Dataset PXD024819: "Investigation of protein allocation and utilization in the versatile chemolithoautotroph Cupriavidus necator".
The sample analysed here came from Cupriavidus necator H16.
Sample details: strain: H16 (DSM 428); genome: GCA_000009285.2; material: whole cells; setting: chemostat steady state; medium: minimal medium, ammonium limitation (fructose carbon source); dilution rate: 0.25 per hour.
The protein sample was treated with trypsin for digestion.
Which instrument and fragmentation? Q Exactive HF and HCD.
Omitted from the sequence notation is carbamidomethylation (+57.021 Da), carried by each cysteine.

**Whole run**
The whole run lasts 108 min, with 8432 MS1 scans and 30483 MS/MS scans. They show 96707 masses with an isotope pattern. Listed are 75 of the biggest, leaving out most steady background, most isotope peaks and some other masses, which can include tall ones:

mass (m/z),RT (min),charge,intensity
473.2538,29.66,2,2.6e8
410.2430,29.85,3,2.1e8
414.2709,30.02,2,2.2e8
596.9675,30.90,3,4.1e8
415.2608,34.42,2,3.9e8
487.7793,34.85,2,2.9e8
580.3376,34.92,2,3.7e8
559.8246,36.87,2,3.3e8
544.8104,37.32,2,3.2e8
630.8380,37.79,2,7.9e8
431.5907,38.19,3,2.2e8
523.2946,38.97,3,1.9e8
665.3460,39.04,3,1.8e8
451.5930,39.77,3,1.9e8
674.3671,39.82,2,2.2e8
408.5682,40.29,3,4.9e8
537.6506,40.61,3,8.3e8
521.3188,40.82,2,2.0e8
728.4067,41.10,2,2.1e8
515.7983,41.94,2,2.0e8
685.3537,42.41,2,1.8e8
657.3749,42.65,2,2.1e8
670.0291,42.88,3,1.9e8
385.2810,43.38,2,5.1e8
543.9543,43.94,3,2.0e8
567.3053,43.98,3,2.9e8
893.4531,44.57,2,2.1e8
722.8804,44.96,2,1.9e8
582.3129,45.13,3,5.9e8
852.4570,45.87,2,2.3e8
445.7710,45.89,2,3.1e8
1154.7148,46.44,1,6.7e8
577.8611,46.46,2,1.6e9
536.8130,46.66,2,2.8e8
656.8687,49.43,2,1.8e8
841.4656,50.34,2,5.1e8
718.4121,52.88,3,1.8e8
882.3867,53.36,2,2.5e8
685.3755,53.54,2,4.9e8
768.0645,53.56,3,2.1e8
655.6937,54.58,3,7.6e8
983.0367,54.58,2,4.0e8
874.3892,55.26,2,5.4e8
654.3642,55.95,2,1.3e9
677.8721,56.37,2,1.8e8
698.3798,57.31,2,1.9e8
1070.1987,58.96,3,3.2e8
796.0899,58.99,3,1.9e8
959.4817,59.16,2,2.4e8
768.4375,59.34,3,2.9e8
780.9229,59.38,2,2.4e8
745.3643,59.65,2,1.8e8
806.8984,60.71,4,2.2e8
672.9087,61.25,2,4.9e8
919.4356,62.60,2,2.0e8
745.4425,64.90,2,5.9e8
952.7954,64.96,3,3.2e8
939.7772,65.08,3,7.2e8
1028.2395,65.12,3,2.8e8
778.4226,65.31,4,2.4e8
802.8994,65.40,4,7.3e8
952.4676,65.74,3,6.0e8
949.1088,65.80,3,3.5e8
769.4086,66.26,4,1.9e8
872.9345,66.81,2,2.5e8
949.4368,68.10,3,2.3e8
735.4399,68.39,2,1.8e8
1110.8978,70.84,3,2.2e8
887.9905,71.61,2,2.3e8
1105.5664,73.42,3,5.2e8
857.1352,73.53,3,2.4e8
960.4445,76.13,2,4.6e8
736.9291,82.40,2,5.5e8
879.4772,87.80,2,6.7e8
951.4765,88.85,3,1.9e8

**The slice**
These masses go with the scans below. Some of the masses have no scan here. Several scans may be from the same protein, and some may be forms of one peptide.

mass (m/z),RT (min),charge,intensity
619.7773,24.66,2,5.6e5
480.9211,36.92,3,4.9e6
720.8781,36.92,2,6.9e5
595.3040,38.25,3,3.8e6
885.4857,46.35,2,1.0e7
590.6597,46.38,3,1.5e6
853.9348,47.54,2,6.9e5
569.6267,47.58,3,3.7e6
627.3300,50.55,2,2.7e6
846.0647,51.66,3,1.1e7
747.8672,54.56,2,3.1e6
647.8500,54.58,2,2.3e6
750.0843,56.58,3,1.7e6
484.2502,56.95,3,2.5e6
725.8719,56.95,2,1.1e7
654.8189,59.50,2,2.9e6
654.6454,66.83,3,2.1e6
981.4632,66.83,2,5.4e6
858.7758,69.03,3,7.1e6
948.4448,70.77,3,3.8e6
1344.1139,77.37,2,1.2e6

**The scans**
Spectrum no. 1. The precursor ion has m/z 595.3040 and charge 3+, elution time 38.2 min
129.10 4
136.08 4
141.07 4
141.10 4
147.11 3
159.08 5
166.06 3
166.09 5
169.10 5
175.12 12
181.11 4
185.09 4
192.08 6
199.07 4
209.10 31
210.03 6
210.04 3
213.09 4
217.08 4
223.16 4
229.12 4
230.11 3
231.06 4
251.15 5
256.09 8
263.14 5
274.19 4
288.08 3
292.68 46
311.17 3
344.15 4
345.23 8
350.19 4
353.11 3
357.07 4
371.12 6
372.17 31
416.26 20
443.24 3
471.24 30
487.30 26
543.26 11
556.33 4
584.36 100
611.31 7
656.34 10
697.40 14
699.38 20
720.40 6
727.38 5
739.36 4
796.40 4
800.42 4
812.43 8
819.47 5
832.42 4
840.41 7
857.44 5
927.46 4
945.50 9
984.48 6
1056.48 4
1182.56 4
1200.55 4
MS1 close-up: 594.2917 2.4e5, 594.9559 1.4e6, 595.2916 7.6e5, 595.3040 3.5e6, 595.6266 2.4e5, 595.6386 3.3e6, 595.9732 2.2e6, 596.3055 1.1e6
Best match: AHYVILDDGTDPAAAVR
Certainty: 99%
Source protein: ABC transporter substrate-binding protein (H16_A3003, Q0K7E2)
Fragment assignments: 175.12 y1, 274.19 y2, 345.23 y3, 416.26 y4, 487.30 y5, 584.36 y6, 292.68 y6²⁺, 699.38 y7, 350.19 y7²⁺, 800.42 y8, 857.44 y9, 209.10 b2, 372.17 b3, 471.24 b4, 697.40 b6, 812.43 b7, 927.46 b8, 984.48 b9, 1200.55 b11, 796.40 b16-H2O²⁺, 181.11 a2, 443.24 a4, 141.07 int. GT-H2O, 141.10 int. PA-CO, 159.08 int. GT, 169.10 int. PA, 185.09 int. DP-CO, 199.07 int. TD-H2O, 213.09 int. DP, 217.08 int. TD, 229.12 int. LD, 231.06 int. DD, 263.14 int. YV, 288.08 int. DDG, 311.17 int. PAAA, 344.15 int. LDD, 136.08 imm. Y
Probably mixed in: HLYEIASETQSEFTK (3+, m/z 594.96): 147.11 y1, 251.15 b2, 543.26 b4, 611.31 y5, 656.34 b5, 727.38 b6, 739.36 y6, 840.41 y7, 1056.48 y9

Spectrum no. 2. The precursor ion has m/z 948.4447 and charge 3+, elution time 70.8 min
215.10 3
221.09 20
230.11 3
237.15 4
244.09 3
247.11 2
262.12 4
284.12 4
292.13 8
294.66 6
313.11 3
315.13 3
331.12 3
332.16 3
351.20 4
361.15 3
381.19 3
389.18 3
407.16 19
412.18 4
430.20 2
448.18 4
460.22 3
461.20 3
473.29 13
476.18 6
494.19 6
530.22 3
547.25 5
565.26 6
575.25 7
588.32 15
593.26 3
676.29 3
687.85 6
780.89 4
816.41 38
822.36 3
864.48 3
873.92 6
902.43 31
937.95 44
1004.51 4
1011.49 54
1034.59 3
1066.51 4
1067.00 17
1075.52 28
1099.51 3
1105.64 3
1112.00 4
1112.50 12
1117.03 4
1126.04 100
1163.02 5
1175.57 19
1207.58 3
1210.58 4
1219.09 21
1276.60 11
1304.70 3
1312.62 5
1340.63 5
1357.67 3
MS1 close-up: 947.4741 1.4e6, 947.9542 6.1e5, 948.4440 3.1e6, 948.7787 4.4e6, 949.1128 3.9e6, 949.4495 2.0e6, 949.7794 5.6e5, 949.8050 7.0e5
Best match: YGADSVTQFAGDAWGAWMLLDDAARR
Certainty: 99%
Source protein: ABC transporter substrate-binding protein (H16_A3003, Q0K7E2)
Fragment assignments: 473.29 y4, 237.15 y4²⁺, 588.32 y5, 294.66 y5²⁺, 687.85 y12²⁺, 780.89 y13²⁺, 816.41 y14²⁺, 873.92 y15²⁺, 902.43 y16²⁺, 937.95 y17²⁺, 1011.49 y18²⁺, 1075.52 y19²⁺, 1126.04 y20²⁺, 1175.57 y21²⁺, 1219.09 y22²⁺, 1276.60 y23²⁺, 1340.63 y25²⁺, 221.09 b2, 292.13 b3, 407.16 b4, 494.19 b5, 593.26 b6, 822.36 b8, 1357.67 y12-NH3, 1066.51 y19-H2O²⁺, 1067.00 y19-NH3²⁺, 1117.03 y20-H2O²⁺, 1210.58 y22-NH3²⁺, 476.18 b5-H2O, 575.25 b6-H2O, 676.29 b7-H2O, 565.26 a6, 230.11 int. TQ, 244.09 int. GAD, 331.12 int. GADS

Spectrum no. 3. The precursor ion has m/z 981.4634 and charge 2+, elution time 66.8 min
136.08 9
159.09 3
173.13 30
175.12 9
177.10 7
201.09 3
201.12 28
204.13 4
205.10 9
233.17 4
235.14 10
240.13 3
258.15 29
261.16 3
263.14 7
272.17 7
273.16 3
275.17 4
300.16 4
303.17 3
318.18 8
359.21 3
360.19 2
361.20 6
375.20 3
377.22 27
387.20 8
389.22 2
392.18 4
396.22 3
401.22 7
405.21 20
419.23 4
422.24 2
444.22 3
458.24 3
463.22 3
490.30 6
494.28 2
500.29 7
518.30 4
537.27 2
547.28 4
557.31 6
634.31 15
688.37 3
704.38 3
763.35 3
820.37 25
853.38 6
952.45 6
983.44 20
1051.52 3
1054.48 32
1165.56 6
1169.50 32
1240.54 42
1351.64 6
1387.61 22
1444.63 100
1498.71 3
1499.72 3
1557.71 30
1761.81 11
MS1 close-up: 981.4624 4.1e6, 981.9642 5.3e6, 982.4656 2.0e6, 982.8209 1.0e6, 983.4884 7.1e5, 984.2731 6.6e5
Best match: TVGFIGFADAYGESWWR
Certainty: 99%
Source protein: ABC transporter substrate-binding protein (H16_A3003, Q0K7E2)
Fragment assignments: 175.12 y1, 361.20 y2, 547.28 y3, 634.31 y4, 763.35 y5, 820.37 y6, 983.44 y7, 1054.48 y8, 1169.50 y9, 1240.54 y10, 1387.61 y11, 1444.63 y12, 1557.71 y13, 1761.81 y15, 201.12 b2, 258.15 b3, 405.21 b4, 518.30 b5, 240.13 b3-H2O, 387.20 b4-H2O, 500.29 b5-H2O, 557.31 b6-H2O, 704.38 b7-H2O, 173.13 a2, 377.22 a4, 490.30 a5, 177.10 int. GF-CO, 205.10 int. GF, 233.17 int. FI-CO, 261.16 int. FI, 318.18 int. GFI, 375.20 int. GFIG, 389.22 int. IGFA, 136.08 imm. Y, 159.09 imm. W

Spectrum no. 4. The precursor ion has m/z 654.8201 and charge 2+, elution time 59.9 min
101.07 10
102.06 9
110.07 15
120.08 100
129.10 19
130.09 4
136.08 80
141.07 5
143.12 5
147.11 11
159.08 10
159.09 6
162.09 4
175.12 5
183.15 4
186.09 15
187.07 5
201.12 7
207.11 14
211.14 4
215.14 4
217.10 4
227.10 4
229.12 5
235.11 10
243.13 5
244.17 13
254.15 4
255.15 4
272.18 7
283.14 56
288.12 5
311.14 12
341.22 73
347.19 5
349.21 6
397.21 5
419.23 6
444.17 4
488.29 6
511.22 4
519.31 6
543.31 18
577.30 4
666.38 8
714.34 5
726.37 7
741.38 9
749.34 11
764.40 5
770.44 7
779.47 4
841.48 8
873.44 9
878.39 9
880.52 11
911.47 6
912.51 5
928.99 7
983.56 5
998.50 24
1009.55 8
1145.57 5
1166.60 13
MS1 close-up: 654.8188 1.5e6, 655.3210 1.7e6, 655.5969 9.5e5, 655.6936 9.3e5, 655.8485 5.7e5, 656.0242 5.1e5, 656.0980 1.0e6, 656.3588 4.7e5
Best match: YFSFEFFPPK
Certainty: 99%
Source protein: Methylenetetrahydrofolate reductase (metF, Q0KF23)
Fragment assignments: 147.11 y1, 244.17 y2, 341.22 y3, 488.29 y4, 764.40 y6, 911.47 y7, 998.50 y8, 1145.57 y9, 311.14 b2, 129.10 y1-H2O, 130.09 y1-NH3, 283.14 a2, 207.11 int. FS-CO, 217.10 int. FS-H2O, 235.11 int. FS, 511.22 int. FSFE, 102.06 imm. E, 120.08 imm. F, 136.08 imm. Y

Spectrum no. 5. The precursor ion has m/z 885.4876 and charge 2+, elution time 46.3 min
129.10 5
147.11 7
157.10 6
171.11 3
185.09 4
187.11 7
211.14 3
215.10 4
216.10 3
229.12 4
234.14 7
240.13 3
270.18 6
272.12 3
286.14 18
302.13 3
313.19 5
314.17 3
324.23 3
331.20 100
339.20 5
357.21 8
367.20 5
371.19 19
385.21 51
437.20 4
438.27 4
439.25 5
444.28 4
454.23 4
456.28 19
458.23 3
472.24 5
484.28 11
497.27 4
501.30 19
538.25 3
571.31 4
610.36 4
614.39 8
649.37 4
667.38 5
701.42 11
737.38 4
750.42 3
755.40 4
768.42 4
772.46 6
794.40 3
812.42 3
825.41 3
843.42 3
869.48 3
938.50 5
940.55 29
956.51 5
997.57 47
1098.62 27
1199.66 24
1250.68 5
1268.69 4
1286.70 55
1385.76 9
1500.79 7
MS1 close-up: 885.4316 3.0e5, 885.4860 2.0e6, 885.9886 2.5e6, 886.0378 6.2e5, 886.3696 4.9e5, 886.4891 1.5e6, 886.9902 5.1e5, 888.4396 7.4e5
Best match: VGIDVSTTGPAASIGIPSK
Certainty: 99%
Source protein: ABC transporter substrate-binding protein (H16_A3003, Q0K7E2)
Fragment assignments: 147.11 y1, 234.14 y2, 331.20 y3, 444.28 y4, 501.30 y5, 614.39 y6, 701.42 y7, 772.46 y8, 940.55 y10, 997.57 y11, 1098.62 y12, 1199.66 y13, 1286.70 y14, 1385.76 y15, 1500.79 y16, 157.10 b2, 270.18 b3, 385.21 b4, 484.28 b5, 571.31 b6, 313.19 y3-H2O, 314.17 y3-NH3, 1268.69 y14-H2O, 367.20 b4-H2O, 755.40 b8-H2O, 812.42 b9-H2O, 129.10 a2, 357.21 a4, 456.28 a5, 171.11 int. GI, 185.09 int. PS, 187.11 int. VS, 211.14 int. IP, 215.10 int. DV, 229.12 int. ID, 240.13 int. PAA, 286.14 int. GID, 302.13 int. DVS, 497.27 int. PAASIG

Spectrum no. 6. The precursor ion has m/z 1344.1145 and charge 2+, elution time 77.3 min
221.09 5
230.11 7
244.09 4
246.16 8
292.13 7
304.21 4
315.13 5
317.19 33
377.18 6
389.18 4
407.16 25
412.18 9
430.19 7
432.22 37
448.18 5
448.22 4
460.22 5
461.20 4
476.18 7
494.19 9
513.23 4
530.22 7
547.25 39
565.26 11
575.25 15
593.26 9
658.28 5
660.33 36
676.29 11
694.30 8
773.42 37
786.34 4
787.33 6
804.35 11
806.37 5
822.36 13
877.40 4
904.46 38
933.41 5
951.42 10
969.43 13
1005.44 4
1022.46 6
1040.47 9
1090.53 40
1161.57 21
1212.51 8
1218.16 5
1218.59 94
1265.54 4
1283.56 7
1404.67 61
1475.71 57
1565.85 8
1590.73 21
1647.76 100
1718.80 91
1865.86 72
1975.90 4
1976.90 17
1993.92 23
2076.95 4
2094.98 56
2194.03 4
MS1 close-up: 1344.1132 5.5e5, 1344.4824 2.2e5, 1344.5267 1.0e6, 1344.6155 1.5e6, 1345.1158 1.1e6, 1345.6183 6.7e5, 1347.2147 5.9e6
Against scan 2, this peptide measures about 156.10 Da lighter. Shared peaks include scan 2's b2, b3, b4, b5, b6 and b8. Moved by the same mass: that scan's y4 to 317.19 (y3 here), y5 to 432.22 (y4 here).
Best match: YGADSVTQFAGDAWGAWMLLDDAAR
Certainty: 99%
Source protein: ABC transporter substrate-binding protein (H16_A3003, Q0K7E2)
Fragment assignments: 246.16 y2, 317.19 y3, 432.22 y4, 547.25 y5, 660.33 y6, 773.42 y7, 904.46 y8, 1090.53 y9, 1161.57 y10, 1218.59 y11, 1404.67 y12, 1475.71 y13, 1590.73 y14, 1647.76 y15, 1718.80 y16, 1865.86 y17, 1993.92 y18, 2094.98 y19, 2194.03 y20, 221.09 b2, 292.13 b3, 407.16 b4, 494.19 b5, 593.26 b6, 694.30 b7, 822.36 b8, 969.43 b9, 1040.47 b10, 1212.51 b12, 1283.56 b13, 530.22 y5-NH3, 1975.90 y18-H2O, 1976.90 y18-NH3, 2076.95 y19-H2O, 476.18 b5-H2O, 575.25 b6-H2O, 676.29 b7-H2O, 804.35 b8-H2O, 951.42 b9-H2O, 1022.46 b10-H2O, 1265.54 b13-H2O, 565.26 a6, 230.11 int. TQ, 244.09 int. GAD, 315.13 int. AGDA, 377.18 int. TQF, 448.22 int. TQFA

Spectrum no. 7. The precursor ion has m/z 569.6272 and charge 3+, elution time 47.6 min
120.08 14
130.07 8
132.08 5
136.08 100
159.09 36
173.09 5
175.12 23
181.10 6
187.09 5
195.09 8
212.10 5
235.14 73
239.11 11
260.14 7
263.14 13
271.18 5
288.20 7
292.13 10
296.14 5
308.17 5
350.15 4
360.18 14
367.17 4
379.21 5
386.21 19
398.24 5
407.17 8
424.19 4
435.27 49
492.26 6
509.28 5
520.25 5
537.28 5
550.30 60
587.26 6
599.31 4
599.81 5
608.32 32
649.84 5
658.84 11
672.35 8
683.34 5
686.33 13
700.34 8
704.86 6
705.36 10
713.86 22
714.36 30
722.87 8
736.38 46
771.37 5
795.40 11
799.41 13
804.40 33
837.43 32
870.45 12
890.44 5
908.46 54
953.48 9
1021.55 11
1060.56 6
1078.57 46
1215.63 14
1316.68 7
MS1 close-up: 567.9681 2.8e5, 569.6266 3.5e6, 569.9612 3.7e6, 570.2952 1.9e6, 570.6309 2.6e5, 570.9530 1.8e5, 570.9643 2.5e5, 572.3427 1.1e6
Best match: VYQTHGIATWDFLR
Certainty: 99%
Source protein: ABC transporter substrate-binding protein (H16_A3003, Q0K7E2)
Fragment assignments: 175.12 y1, 288.20 y2, 435.27 y3, 550.30 y4, 736.38 y5, 837.43 y6, 908.46 y7, 1021.55 y8, 1078.57 y9, 1215.63 y10, 608.32 y10²⁺, 1316.68 y11, 658.84 y11²⁺, 722.87 y12²⁺, 804.40 y13²⁺, 263.14 b2, 686.33 b6, 799.41 b7, 870.45 b8, 271.18 y2-NH3, 360.18 y5-NH3²⁺, 890.44 y7-H2O, 1060.56 y9-H2O, 599.31 y10-H2O²⁺, 649.84 y11-H2O²⁺, 713.86 y12-H2O²⁺, 714.36 y12-NH3²⁺, 795.40 y13-H2O²⁺, 953.48 b9-H2O, 235.14 a2, 173.09 int. AT, 195.09 int. HG, 239.11 int. TH, 292.13 int. YQ, 296.14 int. THG, 308.17 int. HGI, 367.17 int. QTH, 379.21 int. HGIA, 424.19 int. QTHG, 120.08 imm. F, 136.08 imm. Y, 159.09 imm. W, 599.81 y10-H2O²⁺ 13C

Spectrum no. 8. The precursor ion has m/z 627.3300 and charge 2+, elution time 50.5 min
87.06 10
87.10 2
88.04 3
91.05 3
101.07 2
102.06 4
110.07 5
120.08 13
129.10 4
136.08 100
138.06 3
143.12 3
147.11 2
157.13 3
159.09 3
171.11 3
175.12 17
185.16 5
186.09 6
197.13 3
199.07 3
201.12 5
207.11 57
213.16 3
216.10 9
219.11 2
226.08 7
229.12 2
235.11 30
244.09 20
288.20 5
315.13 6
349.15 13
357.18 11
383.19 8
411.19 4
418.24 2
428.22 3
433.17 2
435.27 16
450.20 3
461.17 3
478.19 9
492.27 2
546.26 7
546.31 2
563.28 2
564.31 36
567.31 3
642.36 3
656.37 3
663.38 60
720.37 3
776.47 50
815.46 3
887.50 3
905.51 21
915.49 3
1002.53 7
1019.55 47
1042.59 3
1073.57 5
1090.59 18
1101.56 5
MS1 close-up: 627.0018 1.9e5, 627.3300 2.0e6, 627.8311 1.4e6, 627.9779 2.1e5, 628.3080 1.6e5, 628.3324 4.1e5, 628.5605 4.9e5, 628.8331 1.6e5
Best match: YANELVEFIR
Certainty: 99%
Source protein: Methylenetetrahydrofolate reductase (metF, Q0KF23)
Fragment assignments: 175.12 y1, 288.20 y2, 435.27 y3, 564.31 y4, 663.38 y5, 776.47 y6, 905.51 y7, 1019.55 y8, 1090.59 y9, 235.11 b2, 349.15 b3, 478.19 b4, 418.24 y3-NH3, 546.31 y4-H2O, 887.50 y7-H2O, 1002.53 y8-NH3, 1073.57 y9-NH3, 461.17 b4-NH3, 207.11 a2, 450.20 a4, 185.16 int. LV-CO, 186.09 int. AN, 201.12 int. VE-CO, 213.16 int. LV, 216.10 int. NE-CO, 226.08 int. NE-H2O, 229.12 int. VE, 244.09 int. NE, 315.13 int. ANE, 357.18 int. NEL, 428.22 int. ANEL, 87.06 imm. N, 102.06 imm. E, 120.08 imm. F, 136.08 imm. Y

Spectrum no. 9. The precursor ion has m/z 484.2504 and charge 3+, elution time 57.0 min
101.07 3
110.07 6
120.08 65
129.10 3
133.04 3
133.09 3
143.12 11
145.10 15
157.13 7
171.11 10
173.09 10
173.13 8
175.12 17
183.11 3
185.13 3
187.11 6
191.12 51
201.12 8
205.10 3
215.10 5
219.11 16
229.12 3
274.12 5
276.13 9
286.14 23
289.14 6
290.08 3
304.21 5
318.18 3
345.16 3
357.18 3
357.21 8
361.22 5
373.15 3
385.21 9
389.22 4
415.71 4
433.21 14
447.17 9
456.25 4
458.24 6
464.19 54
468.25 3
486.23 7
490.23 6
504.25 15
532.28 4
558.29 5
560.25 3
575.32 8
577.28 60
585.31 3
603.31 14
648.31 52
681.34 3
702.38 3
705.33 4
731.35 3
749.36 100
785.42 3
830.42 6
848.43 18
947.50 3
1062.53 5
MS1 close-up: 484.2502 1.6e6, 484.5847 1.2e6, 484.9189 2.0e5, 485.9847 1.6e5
Best match: AFGLDVVTALCER
Certainty: 99%
Source protein: Methylenetetrahydrofolate reductase (metF, Q0KF23)
Fragment assignments: 175.12 y1, 464.19 y3, 577.28 y4, 289.14 y4²⁺, 648.31 y5, 749.36 y6, 848.43 y7, 947.50 y8, 1062.53 y9, 219.11 b2, 276.13 b3, 389.22 b4, 504.25 b5, 603.31 b6, 702.38 b7, 447.17 y3-NH3, 560.25 y4-NH3, 731.35 y6-H2O, 830.42 y7-H2O, 415.71 y7-H2O²⁺, 681.34 y12-H2O²⁺, 486.23 b5-H2O, 585.31 b6-H2O, 785.42 b8-H2O, 191.12 a2, 361.22 a4, 575.32 a6, 143.12 int. GL-CO, 145.10 int. TA-CO, 157.13 int. AL-CO, 171.11 int. GL, 173.09 int. TA, 173.13 int. VT-CO, 183.11 int. VT-H2O, 185.13 int. AL, 187.11 int. DV-CO, 201.12 int. VT, 205.10 int. FG, 215.10 int. DV, 229.12 int. LD, 274.12 int. LC, 286.14 int. GLD, 290.08 int. CE, 318.18 int. FGL, 385.21 int. GLDV, 433.21 int. FGLD, 120.08 imm. F, 133.04 imm. C(cam)

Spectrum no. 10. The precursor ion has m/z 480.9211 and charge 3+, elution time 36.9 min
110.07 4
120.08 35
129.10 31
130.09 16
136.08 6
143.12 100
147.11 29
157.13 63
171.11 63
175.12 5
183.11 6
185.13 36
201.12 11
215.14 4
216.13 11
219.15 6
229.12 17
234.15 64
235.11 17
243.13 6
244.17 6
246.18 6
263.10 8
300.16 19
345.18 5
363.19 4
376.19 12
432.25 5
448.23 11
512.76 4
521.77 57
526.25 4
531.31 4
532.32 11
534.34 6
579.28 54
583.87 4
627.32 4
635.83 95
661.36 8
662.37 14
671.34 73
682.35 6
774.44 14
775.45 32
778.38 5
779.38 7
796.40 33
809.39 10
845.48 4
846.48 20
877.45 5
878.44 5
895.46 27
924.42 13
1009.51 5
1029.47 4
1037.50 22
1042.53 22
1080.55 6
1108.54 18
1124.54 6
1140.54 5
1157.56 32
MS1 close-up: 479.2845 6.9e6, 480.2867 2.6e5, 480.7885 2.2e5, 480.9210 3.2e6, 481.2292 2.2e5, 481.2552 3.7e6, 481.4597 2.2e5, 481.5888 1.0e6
Best match: VALDFVNRYESK
Certainty: 99%
Source protein: ABC transporter substrate-binding protein (H16_A3003, Q0K7E2)
Fragment assignments: 147.11 y1, 234.15 y2, 363.19 y3, 526.25 y4, 682.35 y5, 796.40 y6, 895.46 y7, 448.23 y7²⁺, 1042.53 y8, 521.77 y8²⁺, 1157.56 y9, 579.28 y9²⁺, 635.83 y10²⁺, 671.34 y11²⁺, 171.11 b2, 129.10 y1-H2O, 130.09 y1-NH3, 216.13 y2-H2O, 345.18 y3-H2O, 778.38 y6-H2O, 779.38 y6-NH3, 877.45 y7-H2O, 878.44 y7-NH3, 512.76 y8-H2O²⁺, 1140.54 y9-NH3, 627.32 y10-NH3²⁺, 143.12 a2, 157.13 int. AL-CO, 185.13 int. AL, 201.12 int. LD-CO, 229.12 int. LD, 235.11 int. DF-CO, 263.10 int. DF, 300.16 int. ALD, 376.19 int. LDF, 120.08 imm. F, 136.08 imm. Y

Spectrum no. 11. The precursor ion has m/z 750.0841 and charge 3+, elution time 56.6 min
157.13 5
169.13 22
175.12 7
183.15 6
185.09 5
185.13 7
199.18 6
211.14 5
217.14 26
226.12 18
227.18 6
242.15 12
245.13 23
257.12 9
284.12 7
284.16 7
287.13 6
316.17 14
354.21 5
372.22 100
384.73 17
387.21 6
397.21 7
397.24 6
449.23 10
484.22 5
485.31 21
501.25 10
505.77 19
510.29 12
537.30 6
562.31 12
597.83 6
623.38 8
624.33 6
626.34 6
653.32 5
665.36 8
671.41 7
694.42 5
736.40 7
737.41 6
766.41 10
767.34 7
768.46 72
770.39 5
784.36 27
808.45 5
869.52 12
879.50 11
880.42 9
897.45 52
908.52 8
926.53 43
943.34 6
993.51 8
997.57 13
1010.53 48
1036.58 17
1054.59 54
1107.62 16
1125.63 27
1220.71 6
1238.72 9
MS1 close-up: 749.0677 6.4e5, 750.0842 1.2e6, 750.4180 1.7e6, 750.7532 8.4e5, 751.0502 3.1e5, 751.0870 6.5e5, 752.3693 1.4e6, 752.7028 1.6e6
Best match: LMAANPDAILIAGAGTPSVLPQK
Certainty: 99%
Source protein: ABC transporter substrate-binding protein (H16_A3003, Q0K7E2)
Fragment assignments: 372.22 y3, 485.31 y4, 671.41 y6, 768.46 y7, 384.73 y7²⁺, 869.52 y8, 926.53 y9, 997.57 y10, 1054.59 y11, 1125.63 y12, 1238.72 y13, 245.13 b2, 316.17 b3, 387.21 b4, 501.25 b5, 784.36 b8, 897.45 b9, 1010.53 b10, 354.21 y3-H2O, 908.52 y9-H2O, 1036.58 y11-H2O, 1107.62 y12-H2O, 1220.71 y13-H2O, 484.22 b5-NH3, 767.34 b8-NH3, 880.42 b9-NH3, 993.51 b10-NH3, 217.14 a2, 157.13 int. AI-CO, 183.15 int. LP-CO, 185.09 int. PS, 185.13 int. AI, 199.18 int. IL-CO, 211.14 int. LP, 226.12 int. PQ, 227.18 int. IL, 242.15 int. IAG, 257.12 int. AAN, 284.12 int. PDA, 284.16 int. PSV, 287.13 int. GAGT, 397.21 int. PDAI, 397.24 int. PSVL, 510.29 int. PDAIL, 623.38 int. PDAILI

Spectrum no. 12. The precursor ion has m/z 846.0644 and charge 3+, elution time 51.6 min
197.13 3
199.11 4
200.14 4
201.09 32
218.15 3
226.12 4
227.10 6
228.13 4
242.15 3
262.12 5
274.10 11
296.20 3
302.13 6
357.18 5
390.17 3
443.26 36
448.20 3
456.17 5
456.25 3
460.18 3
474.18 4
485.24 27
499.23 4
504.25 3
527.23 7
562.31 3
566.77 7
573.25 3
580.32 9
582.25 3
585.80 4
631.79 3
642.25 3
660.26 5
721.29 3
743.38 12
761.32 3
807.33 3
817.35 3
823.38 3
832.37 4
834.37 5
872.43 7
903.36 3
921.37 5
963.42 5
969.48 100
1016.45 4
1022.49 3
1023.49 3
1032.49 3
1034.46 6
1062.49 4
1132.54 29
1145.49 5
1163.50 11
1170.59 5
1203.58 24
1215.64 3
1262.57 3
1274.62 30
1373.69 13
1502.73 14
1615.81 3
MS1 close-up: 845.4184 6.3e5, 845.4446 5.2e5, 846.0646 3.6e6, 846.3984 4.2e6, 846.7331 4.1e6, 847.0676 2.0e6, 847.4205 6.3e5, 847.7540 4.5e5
Best match: AETGDWFNIEVAAYPEYHPQAK
Certainty: 99%
Source protein: Methylenetetrahydrofolate reductase (metF, Q0KF23)
Fragment assignments: 218.15 y2, 443.26 y4, 580.32 y5, 743.38 y6, 872.43 y7, 969.48 y8, 485.24 y8²⁺, 1132.54 y9, 566.77 y9²⁺, 1203.58 y10, 1274.62 y11, 1373.69 y12, 1502.73 y13, 1615.81 y14, 201.09 b2, 302.13 b3, 474.18 b5, 660.26 b6, 807.33 b7, 921.37 b8, 1034.46 b9, 1163.50 b10, 1262.57 b11, 200.14 y2-H2O, 1023.49 y17-NH3²⁺, 456.17 b5-H2O, 642.25 b6-H2O, 903.36 b8-H2O, 1016.45 b9-H2O, 1145.49 b10-H2O, 199.11 int. PE-CO, 226.12 int. PQ, 227.10 int. PE, 228.13 int. NI, 242.15 int. VAA, 262.12 int. FN, 274.10 int. TGD, 357.18 int. NIE, 390.17 int. YPE, 448.20 int. WFN, 456.25 int. NIEV, 460.18 int. TGDW, 504.25 int. FNIE, 527.23 int. PEYH

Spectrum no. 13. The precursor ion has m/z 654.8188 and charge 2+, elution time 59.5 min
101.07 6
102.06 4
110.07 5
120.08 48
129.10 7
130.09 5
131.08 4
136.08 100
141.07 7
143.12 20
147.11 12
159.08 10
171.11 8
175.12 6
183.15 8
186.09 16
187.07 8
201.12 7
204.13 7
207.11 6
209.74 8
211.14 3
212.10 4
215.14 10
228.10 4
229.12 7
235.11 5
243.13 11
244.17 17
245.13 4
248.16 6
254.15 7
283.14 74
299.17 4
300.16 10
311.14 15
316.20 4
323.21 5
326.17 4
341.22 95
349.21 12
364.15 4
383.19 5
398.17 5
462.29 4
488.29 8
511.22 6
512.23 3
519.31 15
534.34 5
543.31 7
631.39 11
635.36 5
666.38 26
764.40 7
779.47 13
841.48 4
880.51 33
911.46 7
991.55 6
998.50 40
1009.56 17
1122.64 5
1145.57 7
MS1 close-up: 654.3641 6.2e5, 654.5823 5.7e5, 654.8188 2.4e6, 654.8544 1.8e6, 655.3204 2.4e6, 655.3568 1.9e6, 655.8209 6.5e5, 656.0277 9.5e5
Same precursor as scan 4 and at about the same time. Recurring here: scan 4's y1, y2, y3, y4, y6, y7, y8 and y9.
Best match: YFSFEFFPPK
Certainty: 99%
Source protein: Methylenetetrahydrofolate reductase (metF, Q0KF23)
Fragment assignments: 147.11 y1, 244.17 y2, 341.22 y3, 488.29 y4, 635.36 y5, 764.40 y6, 911.46 y7, 998.50 y8, 1145.57 y9, 311.14 b2, 398.17 b3, 129.10 y1-H2O, 130.09 y1-NH3, 323.21 y3-H2O, 283.14 a2, 207.11 int. FS-CO, 235.11 int. FS, 245.13 int. FP, 364.15 int. SFE, 511.22 int. FSFE, 102.06 imm. E, 120.08 imm. F, 136.08 imm. Y

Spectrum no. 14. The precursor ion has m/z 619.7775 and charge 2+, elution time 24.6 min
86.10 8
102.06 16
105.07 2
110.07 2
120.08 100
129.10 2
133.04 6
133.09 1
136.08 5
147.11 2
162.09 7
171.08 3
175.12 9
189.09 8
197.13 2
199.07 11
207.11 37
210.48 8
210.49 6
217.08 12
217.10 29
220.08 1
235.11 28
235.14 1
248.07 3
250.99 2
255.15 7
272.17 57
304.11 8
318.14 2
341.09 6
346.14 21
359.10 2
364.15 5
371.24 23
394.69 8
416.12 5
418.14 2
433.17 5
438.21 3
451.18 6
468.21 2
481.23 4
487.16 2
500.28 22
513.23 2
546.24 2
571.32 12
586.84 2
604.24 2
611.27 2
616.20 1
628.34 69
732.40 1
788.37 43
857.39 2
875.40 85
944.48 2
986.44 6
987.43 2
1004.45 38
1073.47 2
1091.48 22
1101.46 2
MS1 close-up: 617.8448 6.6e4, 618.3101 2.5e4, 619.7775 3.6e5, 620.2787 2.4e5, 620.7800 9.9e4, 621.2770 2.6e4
Best match: FSESCGAEVPR
Certainty: 99%
Source protein: Methylenetetrahydrofolate reductase (metF, Q0KF23)
Fragment assignments: 175.12 y1, 272.17 y2, 371.24 y3, 500.28 y4, 571.32 y5, 628.34 y6, 788.37 y7, 394.69 y7²⁺, 875.40 y8, 438.21 y8²⁺, 1004.45 y9, 1091.48 y10, 546.24 y10²⁺, 235.11 b2, 364.15 b3, 451.18 b4, 255.15 y2-NH3, 857.39 y8-H2O, 986.44 y9-H2O, 987.43 y9-NH3, 1073.47 y10-H2O, 217.10 b2-H2O, 346.14 b3-H2O, 433.17 b4-H2O, 207.11 a2, 611.27 parent-NH3²⁺, 189.09 int. SE-CO, 197.13 int. VP, 199.07 int. SE-H2O, 217.08 int. SE, 220.08 int. SC-CO, 248.07 int. SC, 304.11 int. SES, 418.14 int. CGAE, 102.06 imm. E, 120.08 imm. F, 133.04 imm. C(cam)

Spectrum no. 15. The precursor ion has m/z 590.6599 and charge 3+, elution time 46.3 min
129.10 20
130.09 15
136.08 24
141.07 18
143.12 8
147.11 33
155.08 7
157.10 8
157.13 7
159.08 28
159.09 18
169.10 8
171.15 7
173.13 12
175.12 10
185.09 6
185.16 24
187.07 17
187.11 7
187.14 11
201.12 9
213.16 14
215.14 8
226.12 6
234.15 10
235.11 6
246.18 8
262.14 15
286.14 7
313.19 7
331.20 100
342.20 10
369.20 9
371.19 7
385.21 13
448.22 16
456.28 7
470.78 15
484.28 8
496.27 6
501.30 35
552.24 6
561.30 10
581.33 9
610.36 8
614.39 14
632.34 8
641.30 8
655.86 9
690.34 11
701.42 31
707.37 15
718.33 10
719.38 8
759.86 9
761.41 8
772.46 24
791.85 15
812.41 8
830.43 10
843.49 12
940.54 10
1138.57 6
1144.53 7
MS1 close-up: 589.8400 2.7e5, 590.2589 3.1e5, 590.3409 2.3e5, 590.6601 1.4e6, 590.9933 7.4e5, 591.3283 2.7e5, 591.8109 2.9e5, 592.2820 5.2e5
The same neutral mass as scan 5, in a different charge state and at about the same time. Recurring here: scan 5's y1, y2, y3, y5, y6, y7, y8 and y10.
Best match: VGIDVSTTGPAASIGIPSK
Certainty: 99%
Source protein: ABC transporter substrate-binding protein (H16_A3003, Q0K7E2)
Fragment assignments: 147.11 y1, 234.15 y2, 331.20 y3, 501.30 y5, 614.39 y6, 701.42 y7, 772.46 y8, 843.49 y9, 940.54 y10, 470.78 y10²⁺, 157.10 b2, 385.21 b4, 484.28 b5, 830.43 b9, 130.09 y1-NH3, 313.19 y3-H2O, 812.41 b9-H2O, 1138.57 b13-H2O, 129.10 a2, 456.28 a5, 141.07 int. TG-H2O, 155.08 int. GP, 159.08 int. TG, 169.10 int. PA, 173.13 int. SI-CO, 185.09 int. PS, 187.11 int. VS, 201.12 int. SI, 226.12 int. GPA, 286.14 int. GID

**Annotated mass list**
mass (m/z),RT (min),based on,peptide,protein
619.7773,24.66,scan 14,FSESCGAEVPR,metF
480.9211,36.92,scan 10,VALDFVNRYESK,ABC transporter substrate-binding protein (Q0K7E2)
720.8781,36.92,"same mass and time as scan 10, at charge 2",VALDFVNRYESK,ABC transporter substrate-binding protein (Q0K7E2)
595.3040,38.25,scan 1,AHYVILDDGTDPAAAVR,ABC transporter substrate-binding protein (Q0K7E2)
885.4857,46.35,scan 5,VGIDVSTTGPAASIGIPSK,ABC transporter substrate-binding protein (Q0K7E2)
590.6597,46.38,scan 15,VGIDVSTTGPAASIGIPSK,ABC transporter substrate-binding protein (Q0K7E2)
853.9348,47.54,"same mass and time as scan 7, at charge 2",VYQTHGIATWDFLR,ABC transporter substrate-binding protein (Q0K7E2)
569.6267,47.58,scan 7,VYQTHGIATWDFLR,ABC transporter substrate-binding protein (Q0K7E2)
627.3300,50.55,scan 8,YANELVEFIR,metF
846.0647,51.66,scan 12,AETGDWFNIEVAAYPEYHPQAK,metF
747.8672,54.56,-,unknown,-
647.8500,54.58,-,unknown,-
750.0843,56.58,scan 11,LMAANPDAILIAGAGTPSVLPQK,ABC transporter substrate-binding protein (Q0K7E2)
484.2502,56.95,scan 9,AFGLDVVTALCER,metF
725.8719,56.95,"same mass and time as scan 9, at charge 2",AFGLDVVTALCER,metF
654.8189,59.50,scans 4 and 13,YFSFEFFPPK,metF
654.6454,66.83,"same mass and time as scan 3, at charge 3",TVGFIGFADAYGESWWR,ABC transporter substrate-binding protein (Q0K7E2)
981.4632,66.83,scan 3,TVGFIGFADAYGESWWR,ABC transporter substrate-binding protein (Q0K7E2)
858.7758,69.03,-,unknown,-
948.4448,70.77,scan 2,YGADSVTQFAGDAWGAWMLLDDAARR,ABC transporter substrate-binding protein (Q0K7E2)
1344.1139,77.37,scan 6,YGADSVTQFAGDAWGAWMLLDDAAR,ABC transporter substrate-binding protein (Q0K7E2)

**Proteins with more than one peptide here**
- Scans 1, 2, 3, 5, 6, 7, 10, 11 and 15: 8 peptides of ABC transporter substrate-binding protein (H16_A3003, Q0K7E2). These scans cover residues 28-46, 61-77, 160-176, 209-231, 242-255 and 286-323 of its 388 residues.
- Scans 4, 8, 9, 12, 13 and 14: 5 peptides of Methylenetetrahydrofolate reductase (metF, Q0KF23). These scans cover residues 5-14, 113-144, 207-217 and 235-247 of its 276 residues.